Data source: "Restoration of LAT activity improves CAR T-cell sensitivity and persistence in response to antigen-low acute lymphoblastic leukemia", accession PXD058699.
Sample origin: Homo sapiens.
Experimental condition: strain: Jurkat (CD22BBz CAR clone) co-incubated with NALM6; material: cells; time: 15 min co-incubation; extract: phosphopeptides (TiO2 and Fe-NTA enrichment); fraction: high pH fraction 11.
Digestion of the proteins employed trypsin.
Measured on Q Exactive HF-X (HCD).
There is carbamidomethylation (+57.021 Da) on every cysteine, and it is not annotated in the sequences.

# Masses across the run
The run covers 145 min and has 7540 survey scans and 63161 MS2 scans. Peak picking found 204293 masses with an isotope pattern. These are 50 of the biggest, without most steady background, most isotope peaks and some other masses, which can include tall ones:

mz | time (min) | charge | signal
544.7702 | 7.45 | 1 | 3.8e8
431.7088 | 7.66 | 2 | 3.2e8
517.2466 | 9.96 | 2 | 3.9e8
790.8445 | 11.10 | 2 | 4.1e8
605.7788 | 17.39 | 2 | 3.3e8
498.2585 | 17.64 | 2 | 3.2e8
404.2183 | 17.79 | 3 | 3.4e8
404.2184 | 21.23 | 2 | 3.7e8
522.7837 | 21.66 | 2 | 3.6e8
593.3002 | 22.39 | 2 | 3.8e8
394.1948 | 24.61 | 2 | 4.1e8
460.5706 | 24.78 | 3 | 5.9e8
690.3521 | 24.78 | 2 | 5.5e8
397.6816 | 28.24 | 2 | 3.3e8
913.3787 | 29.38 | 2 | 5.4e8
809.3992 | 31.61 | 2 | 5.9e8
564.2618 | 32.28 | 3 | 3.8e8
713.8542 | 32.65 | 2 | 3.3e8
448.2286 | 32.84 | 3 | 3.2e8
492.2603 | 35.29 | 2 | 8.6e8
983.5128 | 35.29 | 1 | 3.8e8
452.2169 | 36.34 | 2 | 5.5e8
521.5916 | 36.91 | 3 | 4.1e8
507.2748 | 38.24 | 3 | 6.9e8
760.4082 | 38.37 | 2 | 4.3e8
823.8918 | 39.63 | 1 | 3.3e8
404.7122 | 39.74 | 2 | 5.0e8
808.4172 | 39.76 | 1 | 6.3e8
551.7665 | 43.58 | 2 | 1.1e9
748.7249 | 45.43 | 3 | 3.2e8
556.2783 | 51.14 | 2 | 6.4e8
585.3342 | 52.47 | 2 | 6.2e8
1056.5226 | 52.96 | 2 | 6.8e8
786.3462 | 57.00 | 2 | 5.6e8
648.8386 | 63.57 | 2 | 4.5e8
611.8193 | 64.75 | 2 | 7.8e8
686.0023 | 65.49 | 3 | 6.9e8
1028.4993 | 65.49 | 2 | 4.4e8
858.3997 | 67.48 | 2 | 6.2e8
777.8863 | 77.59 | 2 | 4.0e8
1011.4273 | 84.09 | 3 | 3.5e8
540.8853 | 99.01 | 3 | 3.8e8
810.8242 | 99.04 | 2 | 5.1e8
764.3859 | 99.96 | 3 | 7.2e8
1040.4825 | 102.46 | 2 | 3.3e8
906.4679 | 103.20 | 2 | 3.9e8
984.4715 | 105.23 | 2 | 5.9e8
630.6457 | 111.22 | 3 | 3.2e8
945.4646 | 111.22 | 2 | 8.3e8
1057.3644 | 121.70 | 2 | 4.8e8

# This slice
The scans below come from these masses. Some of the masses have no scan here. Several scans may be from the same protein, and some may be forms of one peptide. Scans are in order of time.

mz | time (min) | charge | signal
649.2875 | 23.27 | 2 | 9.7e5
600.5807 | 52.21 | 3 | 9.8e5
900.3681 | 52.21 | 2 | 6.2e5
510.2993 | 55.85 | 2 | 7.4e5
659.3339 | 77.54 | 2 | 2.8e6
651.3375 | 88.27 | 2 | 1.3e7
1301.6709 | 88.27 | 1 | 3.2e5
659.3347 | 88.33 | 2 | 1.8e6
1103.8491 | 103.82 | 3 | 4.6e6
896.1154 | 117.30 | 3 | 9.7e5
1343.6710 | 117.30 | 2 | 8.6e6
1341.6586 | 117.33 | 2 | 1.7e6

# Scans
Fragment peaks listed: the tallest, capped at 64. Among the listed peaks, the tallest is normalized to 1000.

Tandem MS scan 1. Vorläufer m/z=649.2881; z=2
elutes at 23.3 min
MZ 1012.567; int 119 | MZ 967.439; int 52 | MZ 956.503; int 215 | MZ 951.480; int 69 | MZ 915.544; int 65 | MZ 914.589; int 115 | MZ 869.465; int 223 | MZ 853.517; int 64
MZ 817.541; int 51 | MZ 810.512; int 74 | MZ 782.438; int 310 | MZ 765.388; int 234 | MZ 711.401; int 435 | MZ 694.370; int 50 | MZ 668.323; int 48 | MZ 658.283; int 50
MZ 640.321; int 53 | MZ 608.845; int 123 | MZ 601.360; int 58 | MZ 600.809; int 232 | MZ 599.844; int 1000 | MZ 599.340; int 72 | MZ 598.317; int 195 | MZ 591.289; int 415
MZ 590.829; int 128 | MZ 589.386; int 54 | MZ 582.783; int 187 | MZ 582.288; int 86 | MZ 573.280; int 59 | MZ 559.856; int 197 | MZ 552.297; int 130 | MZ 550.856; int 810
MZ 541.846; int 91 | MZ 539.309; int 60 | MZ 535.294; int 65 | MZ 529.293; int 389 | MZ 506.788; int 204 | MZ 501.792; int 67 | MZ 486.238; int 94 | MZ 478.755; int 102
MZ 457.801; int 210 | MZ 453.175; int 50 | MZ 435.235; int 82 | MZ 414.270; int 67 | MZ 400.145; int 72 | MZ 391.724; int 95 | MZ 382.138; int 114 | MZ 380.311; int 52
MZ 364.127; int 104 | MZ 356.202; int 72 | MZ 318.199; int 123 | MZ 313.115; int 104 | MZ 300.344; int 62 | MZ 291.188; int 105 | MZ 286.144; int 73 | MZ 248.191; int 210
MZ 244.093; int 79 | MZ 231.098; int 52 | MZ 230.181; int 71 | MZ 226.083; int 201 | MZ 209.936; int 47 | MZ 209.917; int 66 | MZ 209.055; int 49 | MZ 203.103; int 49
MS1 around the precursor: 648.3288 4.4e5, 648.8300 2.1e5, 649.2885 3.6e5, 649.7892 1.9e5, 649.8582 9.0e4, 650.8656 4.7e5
Ions assigned:
b_2-H2O	226.083
b_2	244.093
b_3-H2O	313.115
y_2	318.199
y_6-H3PO4++	356.202
y_7-H3PO4++	391.724
b_4-H2O	400.145
y_8-H3PO4++	435.235
y_9-H3PO4++	478.755
y_4	529.293
y_5-H3PO4	598.317
y_6-H3PO4	711.401
y_7-H3PO4	782.438
y_8-H3PO4	869.465
y_9-H3PO4	956.503
y_8	967.439
Candidates, best first:
- ENSSALS(+79.97)PNHR(+6.02) [99%]
From: Transcription factor E2F8 (E2F8, A0AVK6)

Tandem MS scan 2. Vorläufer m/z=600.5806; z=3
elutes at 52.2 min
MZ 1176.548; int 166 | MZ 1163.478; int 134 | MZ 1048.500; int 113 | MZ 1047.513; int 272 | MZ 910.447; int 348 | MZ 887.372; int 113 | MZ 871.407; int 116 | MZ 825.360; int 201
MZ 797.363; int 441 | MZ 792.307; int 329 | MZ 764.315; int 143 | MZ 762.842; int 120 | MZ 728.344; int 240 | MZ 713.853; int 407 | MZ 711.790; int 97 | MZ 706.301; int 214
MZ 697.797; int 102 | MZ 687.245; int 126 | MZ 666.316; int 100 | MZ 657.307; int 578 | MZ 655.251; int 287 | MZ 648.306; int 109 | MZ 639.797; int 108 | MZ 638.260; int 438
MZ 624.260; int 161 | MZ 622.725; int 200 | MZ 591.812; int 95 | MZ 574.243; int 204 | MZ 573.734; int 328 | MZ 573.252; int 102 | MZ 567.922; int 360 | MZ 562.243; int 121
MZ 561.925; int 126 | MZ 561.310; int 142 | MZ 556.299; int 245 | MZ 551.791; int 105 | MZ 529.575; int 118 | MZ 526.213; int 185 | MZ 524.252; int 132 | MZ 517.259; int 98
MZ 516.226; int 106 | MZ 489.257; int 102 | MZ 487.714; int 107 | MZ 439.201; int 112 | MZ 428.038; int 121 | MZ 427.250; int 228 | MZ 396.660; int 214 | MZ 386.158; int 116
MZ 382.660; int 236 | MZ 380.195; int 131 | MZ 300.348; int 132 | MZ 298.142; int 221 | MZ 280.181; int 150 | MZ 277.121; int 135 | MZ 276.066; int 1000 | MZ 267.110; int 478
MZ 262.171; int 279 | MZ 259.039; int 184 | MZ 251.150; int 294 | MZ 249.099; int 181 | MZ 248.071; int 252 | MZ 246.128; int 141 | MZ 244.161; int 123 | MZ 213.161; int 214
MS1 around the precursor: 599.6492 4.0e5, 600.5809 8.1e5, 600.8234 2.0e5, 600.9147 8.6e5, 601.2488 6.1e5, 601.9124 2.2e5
Ions assigned:
a_2	248.071
HE-H2O internal	249.099
IH internal	251.150
y_2-H2O	262.171
HE internal	267.110
b_2	276.066
EF internal	277.121
y_2	280.181
IHE internal	380.195
b_6++	396.660
y_3	427.250
b_8-H3PO4++	487.714
b_9-H3PO4++	516.226
y_9-H3PO4++	524.252
b_4	526.213
y_4	556.299
y_13+++	562.243
prec-H3PO4+++	567.922
y_9++	573.252
b_10-H3PO4++	573.734
b_10++	622.725
b_11-H3PO4++	638.260
b_5	655.251
y_11-H3PO4++	657.307
b_11++	687.245
y_11++	706.301
b_12-H3PO4++	711.790
y_12-H3PO4++	713.853
y_6	728.344
y_12++	762.842
a_6	764.315
b_6	792.307
y_7-H3PO4	797.363
b_7-H2O	887.372
y_8-H3PO4	910.447
y_9-H3PO4	1047.513
y_10-H3PO4	1176.548
Candidates, best first:
- DCIHEHLS(+79.97)GDEFEK(+4.03) [99%]
From: Transcription factor E2F8 (E2F8, A0AVK6)

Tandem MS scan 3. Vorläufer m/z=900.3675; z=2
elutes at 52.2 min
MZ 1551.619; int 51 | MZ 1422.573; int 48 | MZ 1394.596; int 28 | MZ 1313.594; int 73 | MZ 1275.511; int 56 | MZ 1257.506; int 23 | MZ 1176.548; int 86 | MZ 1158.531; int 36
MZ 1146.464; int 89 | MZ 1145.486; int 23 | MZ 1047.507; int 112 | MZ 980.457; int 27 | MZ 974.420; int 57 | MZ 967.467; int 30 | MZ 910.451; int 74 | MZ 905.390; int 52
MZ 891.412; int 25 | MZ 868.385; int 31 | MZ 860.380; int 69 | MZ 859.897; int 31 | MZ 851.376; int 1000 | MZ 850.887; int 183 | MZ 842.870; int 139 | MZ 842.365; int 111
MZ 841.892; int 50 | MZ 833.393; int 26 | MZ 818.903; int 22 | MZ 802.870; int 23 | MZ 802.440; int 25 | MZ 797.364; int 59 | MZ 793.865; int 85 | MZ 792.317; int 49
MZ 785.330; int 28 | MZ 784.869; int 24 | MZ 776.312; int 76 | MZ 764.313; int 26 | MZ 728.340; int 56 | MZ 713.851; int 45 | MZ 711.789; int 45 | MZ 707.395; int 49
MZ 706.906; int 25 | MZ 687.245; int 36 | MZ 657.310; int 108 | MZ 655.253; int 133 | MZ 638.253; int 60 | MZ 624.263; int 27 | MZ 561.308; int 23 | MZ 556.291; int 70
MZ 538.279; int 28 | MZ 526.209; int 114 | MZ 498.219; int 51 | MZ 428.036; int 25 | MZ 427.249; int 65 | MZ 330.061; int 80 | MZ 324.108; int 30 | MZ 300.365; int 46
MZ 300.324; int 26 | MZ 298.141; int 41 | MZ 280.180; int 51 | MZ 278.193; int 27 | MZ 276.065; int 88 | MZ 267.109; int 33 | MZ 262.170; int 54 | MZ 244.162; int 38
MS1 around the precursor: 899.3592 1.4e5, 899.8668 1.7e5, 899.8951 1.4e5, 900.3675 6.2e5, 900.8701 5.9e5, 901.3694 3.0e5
Same neutral mass as scan 2, in a different charge state and at about the same time. Recurring here: that scan's b_2, b_4, b_5, b_11++, y_2, y_3, y_4 and y_6.
Ions assigned:
y_2-H2O	262.170
HE internal	267.109
b_2	276.065
y_2	280.180
y_3	427.249
b_4	526.209
y_4-H2O	538.279
y_4	556.291
b_11-H3PO4++	638.253
b_5	655.253
y_11-H3PO4++	657.310
b_11++	687.245
b_12-H3PO4++	711.789
y_12-H3PO4++	713.851
y_6	728.340
b_13-H3PO4++	776.312
y_13-H3PO4++	793.865
y_7-H3PO4	797.364
prec-H3PO4++	851.376
b_7	905.390
y_8-H3PO4	910.451
b_8-H3PO4	974.420
y_9-H3PO4	1047.507
y_9	1145.486
b_10-H3PO4	1146.464
y_10-H3PO4	1176.548
y_10-NH3	1257.506
b_11-H3PO4	1275.511
y_11-H3PO4	1313.594
b_12-H3PO4	1422.573
b_13-H3PO4	1551.619
Candidates, best first:
- DCIHEHLS(+79.97)GDEFEK(+4.03) [99%]
From: Transcription factor E2F8 (E2F8, A0AVK6)

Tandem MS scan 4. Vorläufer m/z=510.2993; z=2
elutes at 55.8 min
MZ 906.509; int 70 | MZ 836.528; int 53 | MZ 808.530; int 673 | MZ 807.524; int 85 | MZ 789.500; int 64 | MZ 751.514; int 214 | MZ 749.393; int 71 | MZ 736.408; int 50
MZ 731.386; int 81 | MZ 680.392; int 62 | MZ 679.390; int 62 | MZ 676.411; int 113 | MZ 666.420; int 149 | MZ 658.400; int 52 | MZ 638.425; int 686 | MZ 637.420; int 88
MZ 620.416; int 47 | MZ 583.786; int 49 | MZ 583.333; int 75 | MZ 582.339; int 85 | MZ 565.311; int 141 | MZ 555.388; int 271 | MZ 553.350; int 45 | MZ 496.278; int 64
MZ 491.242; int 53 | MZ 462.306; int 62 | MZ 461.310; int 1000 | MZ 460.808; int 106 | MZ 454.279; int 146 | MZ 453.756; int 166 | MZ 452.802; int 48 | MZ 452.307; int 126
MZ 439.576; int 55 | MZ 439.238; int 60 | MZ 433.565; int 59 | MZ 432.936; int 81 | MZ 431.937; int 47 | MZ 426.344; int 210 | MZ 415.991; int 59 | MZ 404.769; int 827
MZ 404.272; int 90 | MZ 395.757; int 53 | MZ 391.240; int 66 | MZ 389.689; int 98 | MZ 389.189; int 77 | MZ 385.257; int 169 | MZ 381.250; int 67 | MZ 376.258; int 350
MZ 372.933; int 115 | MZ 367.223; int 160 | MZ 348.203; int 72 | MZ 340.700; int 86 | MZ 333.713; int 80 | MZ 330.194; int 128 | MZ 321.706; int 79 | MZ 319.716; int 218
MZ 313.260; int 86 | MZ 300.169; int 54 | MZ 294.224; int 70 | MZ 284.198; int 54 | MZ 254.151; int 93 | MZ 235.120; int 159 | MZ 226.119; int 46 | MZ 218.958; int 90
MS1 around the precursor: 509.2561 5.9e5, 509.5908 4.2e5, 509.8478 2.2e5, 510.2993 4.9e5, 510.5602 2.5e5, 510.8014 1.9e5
Ions assigned:
b_3	284.198
y_2	313.260
y_5-H3PO4++	319.716
y_6-H3PO4++	376.258
y_7-H3PO4++	404.769
y_3	426.344
y_7++	453.756
prec-H3PO4++	461.310
b_5-H3PO4	496.278
y_4	555.388
y_5-H3PO4	638.425
y_5	736.408
y_6-H3PO4	751.514
y_7-H3PO4	808.530
y_7	906.509
Candidates, best first:
- LGLT(+79.97)EIR(+6.02)K(+4.03) [99%]
From: U4/U6 small nuclear ribonucleoprotein Prp31 (PRPF31, Q8WWY3)

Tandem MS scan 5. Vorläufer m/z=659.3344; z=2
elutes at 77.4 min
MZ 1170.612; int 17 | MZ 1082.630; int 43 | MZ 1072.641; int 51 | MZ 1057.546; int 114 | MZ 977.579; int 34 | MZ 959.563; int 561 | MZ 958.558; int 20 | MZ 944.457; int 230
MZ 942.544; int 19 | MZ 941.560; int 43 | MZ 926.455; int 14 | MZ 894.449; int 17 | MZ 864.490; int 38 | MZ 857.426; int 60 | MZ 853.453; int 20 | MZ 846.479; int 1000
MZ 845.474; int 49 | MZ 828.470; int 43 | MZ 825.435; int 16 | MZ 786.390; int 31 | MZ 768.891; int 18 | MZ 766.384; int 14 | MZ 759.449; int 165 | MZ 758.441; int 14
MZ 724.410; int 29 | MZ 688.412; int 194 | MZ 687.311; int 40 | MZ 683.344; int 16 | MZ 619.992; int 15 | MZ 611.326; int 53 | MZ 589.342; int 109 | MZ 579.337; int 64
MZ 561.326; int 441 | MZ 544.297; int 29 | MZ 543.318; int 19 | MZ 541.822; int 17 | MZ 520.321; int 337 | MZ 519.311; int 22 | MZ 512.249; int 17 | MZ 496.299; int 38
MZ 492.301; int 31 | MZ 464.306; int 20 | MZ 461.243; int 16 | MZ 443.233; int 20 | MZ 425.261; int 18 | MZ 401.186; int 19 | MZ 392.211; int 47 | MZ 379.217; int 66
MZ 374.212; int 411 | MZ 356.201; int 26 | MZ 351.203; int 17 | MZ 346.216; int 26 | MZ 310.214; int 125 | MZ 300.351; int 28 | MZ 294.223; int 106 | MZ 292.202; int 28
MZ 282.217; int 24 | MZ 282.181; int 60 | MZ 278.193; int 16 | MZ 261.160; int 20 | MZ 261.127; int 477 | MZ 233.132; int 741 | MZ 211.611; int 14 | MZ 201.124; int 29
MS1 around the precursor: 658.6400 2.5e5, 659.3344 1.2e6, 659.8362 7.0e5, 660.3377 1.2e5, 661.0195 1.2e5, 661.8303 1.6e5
Ions assigned:
IS internal	201.124
a_2	233.132
b_2	261.127
y_2	294.223
b_3-CH4SO	310.214
a_3	346.216
b_3-H2O	356.201
b_3	374.212
b_4-H2O	443.233
b_4	461.243
y_4	520.321
y_5-H3PO4	589.342
y_5	687.311
y_6-H3PO4	688.412
y_7-H3PO4	759.449
y_6	786.390
y_8-H3PO4	846.479
y_7	857.426
b_9-H3PO4	926.455
y_8	944.457
y_9-H3PO4	959.563
y_9	1057.546
y_10-H3PO4	1072.641
y_10	1170.612
Candidates, best first:
- M(+15.99)LISAVS(+79.97)PEIR(+6.02) [99%]
From: Transcription factor E2F8 (E2F8, A0AVK6)

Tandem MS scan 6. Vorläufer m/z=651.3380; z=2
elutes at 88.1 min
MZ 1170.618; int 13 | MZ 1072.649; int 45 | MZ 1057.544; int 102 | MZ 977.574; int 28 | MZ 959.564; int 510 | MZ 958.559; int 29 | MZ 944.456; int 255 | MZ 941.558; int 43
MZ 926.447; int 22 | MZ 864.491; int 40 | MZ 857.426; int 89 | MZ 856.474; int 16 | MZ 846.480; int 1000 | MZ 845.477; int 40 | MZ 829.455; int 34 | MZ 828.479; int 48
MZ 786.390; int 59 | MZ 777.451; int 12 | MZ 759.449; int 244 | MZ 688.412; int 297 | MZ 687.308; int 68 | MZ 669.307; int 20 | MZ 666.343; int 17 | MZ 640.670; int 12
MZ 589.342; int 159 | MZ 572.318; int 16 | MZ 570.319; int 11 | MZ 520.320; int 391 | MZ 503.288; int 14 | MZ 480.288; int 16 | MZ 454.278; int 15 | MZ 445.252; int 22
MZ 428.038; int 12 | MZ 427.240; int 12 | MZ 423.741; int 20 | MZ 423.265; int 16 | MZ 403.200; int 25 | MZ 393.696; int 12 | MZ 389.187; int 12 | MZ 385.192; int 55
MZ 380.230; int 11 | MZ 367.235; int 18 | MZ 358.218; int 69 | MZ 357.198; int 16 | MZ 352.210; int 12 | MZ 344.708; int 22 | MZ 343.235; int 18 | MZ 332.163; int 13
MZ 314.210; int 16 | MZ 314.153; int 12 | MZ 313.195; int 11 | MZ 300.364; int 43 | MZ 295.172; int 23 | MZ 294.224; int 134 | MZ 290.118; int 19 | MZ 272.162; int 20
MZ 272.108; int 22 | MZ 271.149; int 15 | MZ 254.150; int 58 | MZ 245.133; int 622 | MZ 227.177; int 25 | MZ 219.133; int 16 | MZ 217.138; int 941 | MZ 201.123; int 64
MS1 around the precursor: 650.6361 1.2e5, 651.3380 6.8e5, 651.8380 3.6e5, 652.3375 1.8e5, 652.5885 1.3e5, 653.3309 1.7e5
Against scan 5, this peptide measures about 15.99 Da lighter. The peaks in common include that scan's y_2, y_4, y_5, y_6, y_7, y_8, y_9 and y_10. Shifted by that mass: that scan's b_2 to 245.133, b_3 to 358.218, b_4 to 445.252.
Ions assigned:
IS internal	201.123
a_2	217.138
LI internal	227.177
b_2	245.133
ISA-H2O internal	254.150
ISA internal	272.162
y_2	294.224
y_5-H3PO4++	295.172
LIS internal	314.210
y_6-H3PO4++	344.708
b_3	358.218
y_7-H3PO4++	380.230
y_6++	393.696
y_3	423.265
y_8-H3PO4++	423.741
b_4-H2O	427.240
b_4	445.252
y_9-H3PO4++	480.288
y_4-NH3	503.288
y_4	520.320
y_5-H3PO4	589.342
y_5-H2O	669.307
y_5	687.308
y_6-H3PO4	688.412
y_7-H3PO4	759.449
y_6	786.390
y_8-H3PO4	846.480
y_7	857.426
y_8-H2O	926.447
y_8	944.456
y_9-H3PO4	959.564
y_9	1057.544
y_10-H3PO4	1072.649
y_10	1170.618
Candidates, best first:
- MLISAVS(+79.97)PEIR(+6.02) [99%]
From: Transcription factor E2F8 (E2F8, A0AVK6)

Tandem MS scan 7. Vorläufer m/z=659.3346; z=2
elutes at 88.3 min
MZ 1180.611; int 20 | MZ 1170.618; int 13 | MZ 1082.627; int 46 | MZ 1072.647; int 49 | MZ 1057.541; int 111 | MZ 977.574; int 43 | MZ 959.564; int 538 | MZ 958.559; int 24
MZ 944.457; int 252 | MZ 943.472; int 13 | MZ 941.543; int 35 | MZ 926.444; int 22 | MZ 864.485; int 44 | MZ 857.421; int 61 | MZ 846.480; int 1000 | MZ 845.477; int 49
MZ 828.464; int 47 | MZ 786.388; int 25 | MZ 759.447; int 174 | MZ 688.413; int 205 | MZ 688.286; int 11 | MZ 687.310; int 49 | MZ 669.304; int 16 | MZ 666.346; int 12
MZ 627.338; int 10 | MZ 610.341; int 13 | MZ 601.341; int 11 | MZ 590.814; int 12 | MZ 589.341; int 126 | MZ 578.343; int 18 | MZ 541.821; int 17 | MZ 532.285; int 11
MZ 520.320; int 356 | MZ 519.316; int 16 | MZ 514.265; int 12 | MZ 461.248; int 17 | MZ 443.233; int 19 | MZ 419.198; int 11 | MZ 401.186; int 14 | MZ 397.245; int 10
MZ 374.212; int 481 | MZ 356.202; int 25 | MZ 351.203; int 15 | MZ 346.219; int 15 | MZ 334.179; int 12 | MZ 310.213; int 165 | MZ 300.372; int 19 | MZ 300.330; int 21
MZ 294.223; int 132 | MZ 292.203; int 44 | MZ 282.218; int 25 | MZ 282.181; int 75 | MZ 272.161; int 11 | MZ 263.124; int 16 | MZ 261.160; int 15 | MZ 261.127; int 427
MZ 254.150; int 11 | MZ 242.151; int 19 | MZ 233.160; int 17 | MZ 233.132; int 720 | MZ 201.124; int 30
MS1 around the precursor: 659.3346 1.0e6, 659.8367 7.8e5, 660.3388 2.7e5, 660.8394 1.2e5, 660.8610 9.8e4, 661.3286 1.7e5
The same precursor as scan 5, but 11 min later. The peaks in common include scan 5's b_4, y_2, y_4, y_6, y_7, y_8, y_9 and y_10.
Ions assigned:
IS internal	201.124
a_2	233.132
ISA-H2O internal	254.150
b_2	261.127
ISA internal	272.161
y_2	294.223
b_3-CH4SO	310.213
a_3	346.219
b_3-H2O	356.202
b_3	374.212
b_4-CH4SO	397.245
b_4-H2O	443.233
b_4	461.248
b_5-H2O	514.265
y_4	520.320
b_5	532.285
y_5-H3PO4	589.341
prec-H3PO4++	610.341
prec-CH4SO++	627.338
y_5-H2O	669.304
y_6-H3PO4	688.413
y_7-H3PO4	759.447
y_6	786.388
y_8-H3PO4	846.480
y_7	857.421
y_8-H2O	926.444
y_8	944.457
y_9-H3PO4	959.564
y_9	1057.541
y_10-H3PO4	1072.647
y_10	1170.618
Candidates, best first:
- M(+15.99)LISAVS(+79.97)PEIR(+6.02) [99%]
From: Transcription factor E2F8 (E2F8, A0AVK6)

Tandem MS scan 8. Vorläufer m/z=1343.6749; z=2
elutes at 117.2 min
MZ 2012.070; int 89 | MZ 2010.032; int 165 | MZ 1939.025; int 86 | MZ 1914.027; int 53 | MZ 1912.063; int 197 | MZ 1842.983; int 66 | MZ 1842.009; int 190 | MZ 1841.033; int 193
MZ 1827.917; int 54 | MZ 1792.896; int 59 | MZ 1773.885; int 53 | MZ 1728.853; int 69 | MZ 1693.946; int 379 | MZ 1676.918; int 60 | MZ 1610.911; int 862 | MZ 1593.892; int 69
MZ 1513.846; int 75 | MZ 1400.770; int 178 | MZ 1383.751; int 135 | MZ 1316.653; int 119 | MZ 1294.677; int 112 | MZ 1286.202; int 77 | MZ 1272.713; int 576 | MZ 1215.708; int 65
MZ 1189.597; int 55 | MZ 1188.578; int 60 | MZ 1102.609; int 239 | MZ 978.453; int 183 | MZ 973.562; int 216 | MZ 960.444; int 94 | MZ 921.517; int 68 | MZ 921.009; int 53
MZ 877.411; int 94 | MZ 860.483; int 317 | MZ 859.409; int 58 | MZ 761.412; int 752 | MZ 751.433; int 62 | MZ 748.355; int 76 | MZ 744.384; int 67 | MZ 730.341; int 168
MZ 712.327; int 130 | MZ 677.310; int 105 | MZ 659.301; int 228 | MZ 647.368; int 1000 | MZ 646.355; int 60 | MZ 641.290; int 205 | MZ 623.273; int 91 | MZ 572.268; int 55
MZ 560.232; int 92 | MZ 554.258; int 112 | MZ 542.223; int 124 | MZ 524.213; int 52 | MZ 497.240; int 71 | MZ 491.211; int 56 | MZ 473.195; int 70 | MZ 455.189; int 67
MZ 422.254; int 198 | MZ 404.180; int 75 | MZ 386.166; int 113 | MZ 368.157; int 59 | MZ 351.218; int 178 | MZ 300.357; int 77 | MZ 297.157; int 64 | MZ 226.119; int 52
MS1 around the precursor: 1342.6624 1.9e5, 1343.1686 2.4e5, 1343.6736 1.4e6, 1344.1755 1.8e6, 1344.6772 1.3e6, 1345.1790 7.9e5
Ions assigned:
PQ internal	226.119
PQA internal	297.157
y_3	351.218
b_5-H2O	386.166
b_5	404.180
y_4	422.254
b_6-H2O	473.195
b_6	491.211
PQAAE internal	497.240
b_7-H2O	560.232
y_6	647.368
b_8-H2O	659.301
b_8	677.310
b_9-H2O	730.341
y_7-NH3	744.384
b_9	748.355
y_7	761.412
y_8	860.483
b_10-H2O	877.411
y_17-H3PO4++	921.009
y_17-H3PO4++ isotope	921.517
y_9	973.562
b_11-H3PO4	978.453
y_10	1102.609
b_13-H3PO4	1188.578
y_11	1215.708
y_12	1272.713
prec-H3PO4++	1294.677
b_14-H3PO4	1316.653
y_13-NH3	1383.751
y_13	1400.770
y_14	1513.846
y_15-NH3	1593.892
y_15	1610.911
y_16-H3PO4	1693.946
y_17-H3PO4	1841.033
y_18-H3PO4	1912.063
y_18	2010.032
Candidates, best first:
- SSGTASSVAFT(+79.97)PLQGLEIVNPQAAEK(+4.03) [99%]
From: U4/U6 small nuclear ribonucleoprotein Prp31 (PRPF31, Q8WWY3)

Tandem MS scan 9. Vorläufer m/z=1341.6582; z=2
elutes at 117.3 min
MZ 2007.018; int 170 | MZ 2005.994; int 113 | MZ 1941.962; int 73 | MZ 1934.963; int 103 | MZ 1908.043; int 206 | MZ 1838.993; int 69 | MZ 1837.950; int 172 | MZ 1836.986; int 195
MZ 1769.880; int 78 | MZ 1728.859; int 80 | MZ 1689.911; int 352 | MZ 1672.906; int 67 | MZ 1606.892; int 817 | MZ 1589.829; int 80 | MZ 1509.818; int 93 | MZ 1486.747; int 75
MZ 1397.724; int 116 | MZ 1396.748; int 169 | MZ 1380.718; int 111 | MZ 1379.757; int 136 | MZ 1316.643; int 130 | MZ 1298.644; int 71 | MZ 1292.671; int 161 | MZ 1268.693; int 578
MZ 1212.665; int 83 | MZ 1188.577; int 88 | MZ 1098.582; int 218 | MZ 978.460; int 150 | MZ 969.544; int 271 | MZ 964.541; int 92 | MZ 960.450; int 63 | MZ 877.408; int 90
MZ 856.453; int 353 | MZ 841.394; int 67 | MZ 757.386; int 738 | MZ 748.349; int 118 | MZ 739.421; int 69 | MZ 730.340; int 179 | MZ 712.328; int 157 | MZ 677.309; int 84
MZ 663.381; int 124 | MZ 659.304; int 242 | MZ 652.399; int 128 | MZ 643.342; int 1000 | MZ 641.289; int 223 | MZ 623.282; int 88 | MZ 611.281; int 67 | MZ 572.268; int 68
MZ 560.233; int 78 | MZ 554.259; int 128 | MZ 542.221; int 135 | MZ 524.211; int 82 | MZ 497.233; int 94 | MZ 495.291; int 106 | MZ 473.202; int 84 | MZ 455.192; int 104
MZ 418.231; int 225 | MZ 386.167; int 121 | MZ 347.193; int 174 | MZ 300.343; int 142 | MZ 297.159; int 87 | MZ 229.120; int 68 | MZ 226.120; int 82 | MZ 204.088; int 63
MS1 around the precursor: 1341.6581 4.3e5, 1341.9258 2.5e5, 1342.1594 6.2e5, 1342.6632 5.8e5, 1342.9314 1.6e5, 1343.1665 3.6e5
Compared with scan 8, the neutral mass is about 4.03 Da lighter. Shared peaks include that scan's b_8 and b_9. Shifted by that mass: scan 8's y_3 to 347.193, y_4 to 418.231, y_6 to 643.342, y_7 to 757.386, y_8 to 856.453.
Ions assigned:
PQ internal	226.120
PQA internal	297.159
y_3	347.193
b_5-H2O	386.167
y_4	418.231
b_6-H2O	473.202
PQAAE internal	497.233
b_7-H2O	560.233
y_6	643.342
b_8-H2O	659.304
b_8	677.309
b_9-H2O	730.340
b_9	748.349
y_7	757.386
y_8	856.453
b_10-H2O	877.408
y_9	969.544
b_11-H3PO4	978.460
y_10	1098.582
b_13-H3PO4	1188.577
y_12	1268.693
prec-H3PO4++	1292.671
b_14-H3PO4	1316.643
y_13	1396.748
b_16-H3PO4	1486.747
y_14	1509.818
y_15	1606.892
y_16-H3PO4	1689.911
y_16-H2O	1769.880
y_17-H3PO4	1836.986
y_18-H3PO4	1908.043
y_17	1934.963
y_18	2005.994
Candidates, best first:
- SSGTASSVAFT(+79.97)PLQGLEIVNPQAAEK [99%]
From: U4/U6 small nuclear ribonucleoprotein Prp31 (PRPF31, Q8WWY3)

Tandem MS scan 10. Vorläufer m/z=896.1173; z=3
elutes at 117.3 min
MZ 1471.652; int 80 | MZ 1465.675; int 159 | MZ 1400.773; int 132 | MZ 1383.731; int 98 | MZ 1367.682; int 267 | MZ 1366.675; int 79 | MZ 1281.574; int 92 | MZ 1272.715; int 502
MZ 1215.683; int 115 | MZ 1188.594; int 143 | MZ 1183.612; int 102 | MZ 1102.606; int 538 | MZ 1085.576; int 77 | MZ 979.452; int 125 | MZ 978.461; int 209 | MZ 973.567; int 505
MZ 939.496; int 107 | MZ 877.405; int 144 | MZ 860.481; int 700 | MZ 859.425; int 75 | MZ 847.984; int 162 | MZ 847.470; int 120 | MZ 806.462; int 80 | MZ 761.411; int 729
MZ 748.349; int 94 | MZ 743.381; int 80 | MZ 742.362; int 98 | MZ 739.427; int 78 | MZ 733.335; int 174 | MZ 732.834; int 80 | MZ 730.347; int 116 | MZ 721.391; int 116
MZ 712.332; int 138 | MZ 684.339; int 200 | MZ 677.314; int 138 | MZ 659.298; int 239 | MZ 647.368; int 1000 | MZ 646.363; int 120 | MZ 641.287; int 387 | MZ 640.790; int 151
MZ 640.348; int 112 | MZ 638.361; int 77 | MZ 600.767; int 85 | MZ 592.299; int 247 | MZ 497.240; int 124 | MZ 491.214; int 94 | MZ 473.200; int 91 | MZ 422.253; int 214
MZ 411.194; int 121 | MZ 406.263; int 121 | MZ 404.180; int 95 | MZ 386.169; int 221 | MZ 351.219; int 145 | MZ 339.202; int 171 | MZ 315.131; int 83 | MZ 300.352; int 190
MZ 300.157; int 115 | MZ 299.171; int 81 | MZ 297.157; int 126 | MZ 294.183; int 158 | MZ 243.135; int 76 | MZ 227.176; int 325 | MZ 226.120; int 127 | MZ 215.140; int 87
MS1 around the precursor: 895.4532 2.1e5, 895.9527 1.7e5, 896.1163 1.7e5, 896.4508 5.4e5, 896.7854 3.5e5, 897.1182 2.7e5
The same neutral mass as scan 8, at another charge and at about the same time. The peaks in common include that scan's y_6, y_7, y_8, y_9, y_10, y_11, y_12 and y_13.
Ions assigned:
LE-CO internal	215.140
PQ internal	226.120
LE internal	243.135
PQA internal	297.157
LQG internal	299.171
GLE internal	300.157
b_4-H2O	315.131
PLQ internal	339.202
y_3	351.219
b_5-H2O	386.169
b_5	404.180
y_4	422.253
b_6-H2O	473.200
b_6	491.214
PQAAE internal	497.240
y_6	647.368
b_8-H2O	659.298
b_8	677.314
b_9	748.349
y_7	761.411
y_16-H3PO4++	847.470
y_8	860.481
b_10-H2O	877.405
y_9	973.567
b_11-H3PO4	978.461
y_10-NH3	1085.576
y_10	1102.606
b_13-H3PO4	1188.594
y_11	1215.683
y_12	1272.715
y_13	1400.773
b_15	1471.652
Candidates, best first:
- SSGTASSVAFT(+79.97)PLQGLEIVNPQAAEK(+4.03) [99%]
From: U4/U6 small nuclear ribonucleoprotein Prp31 (PRPF31, Q8WWY3)

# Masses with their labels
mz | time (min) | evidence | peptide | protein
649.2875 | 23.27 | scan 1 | ENSSALS(+79.97)PNHR(+6.02) | E2F8
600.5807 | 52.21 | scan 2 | DCIHEHLS(+79.97)GDEFEK(+4.03) | E2F8
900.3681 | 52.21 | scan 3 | DCIHEHLS(+79.97)GDEFEK(+4.03) | E2F8
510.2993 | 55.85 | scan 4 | LGLT(+79.97)EIR(+6.02)K(+4.03) | PRPF31
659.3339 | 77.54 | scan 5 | M(+15.99)LISAVS(+79.97)PEIR(+6.02) | E2F8
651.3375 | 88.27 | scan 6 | MLISAVS(+79.97)PEIR(+6.02) | E2F8
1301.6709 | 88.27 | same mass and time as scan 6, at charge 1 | MLISAVS(+79.97)PEIR(+6.02) | E2F8
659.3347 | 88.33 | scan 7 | M(+15.99)LISAVS(+79.97)PEIR(+6.02) | E2F8
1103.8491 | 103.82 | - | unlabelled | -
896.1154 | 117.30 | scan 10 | SSGTASSVAFT(+79.97)PLQGLEIVNPQAAEK(+4.03) | PRPF31
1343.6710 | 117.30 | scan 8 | SSGTASSVAFT(+79.97)PLQGLEIVNPQAAEK(+4.03) | PRPF31
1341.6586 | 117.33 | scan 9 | SSGTASSVAFT(+79.97)PLQGLEIVNPQAAEK | PRPF31

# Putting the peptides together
- Scans 1, 2, 3, 5, 6 and 7: 3 peptides of Transcription factor E2F8 (E2F8, A0AVK6). These scans cover residues 65-75, 95-108 and 658-668 of its 867 residues.
- Scans 4, 8, 9 and 10: 2 peptides of U4/U6 small nuclear ribonucleoprotein Prp31 (PRPF31, Q8WWY3). These scans cover residues 366-373 and 445-470 of its 499 residues.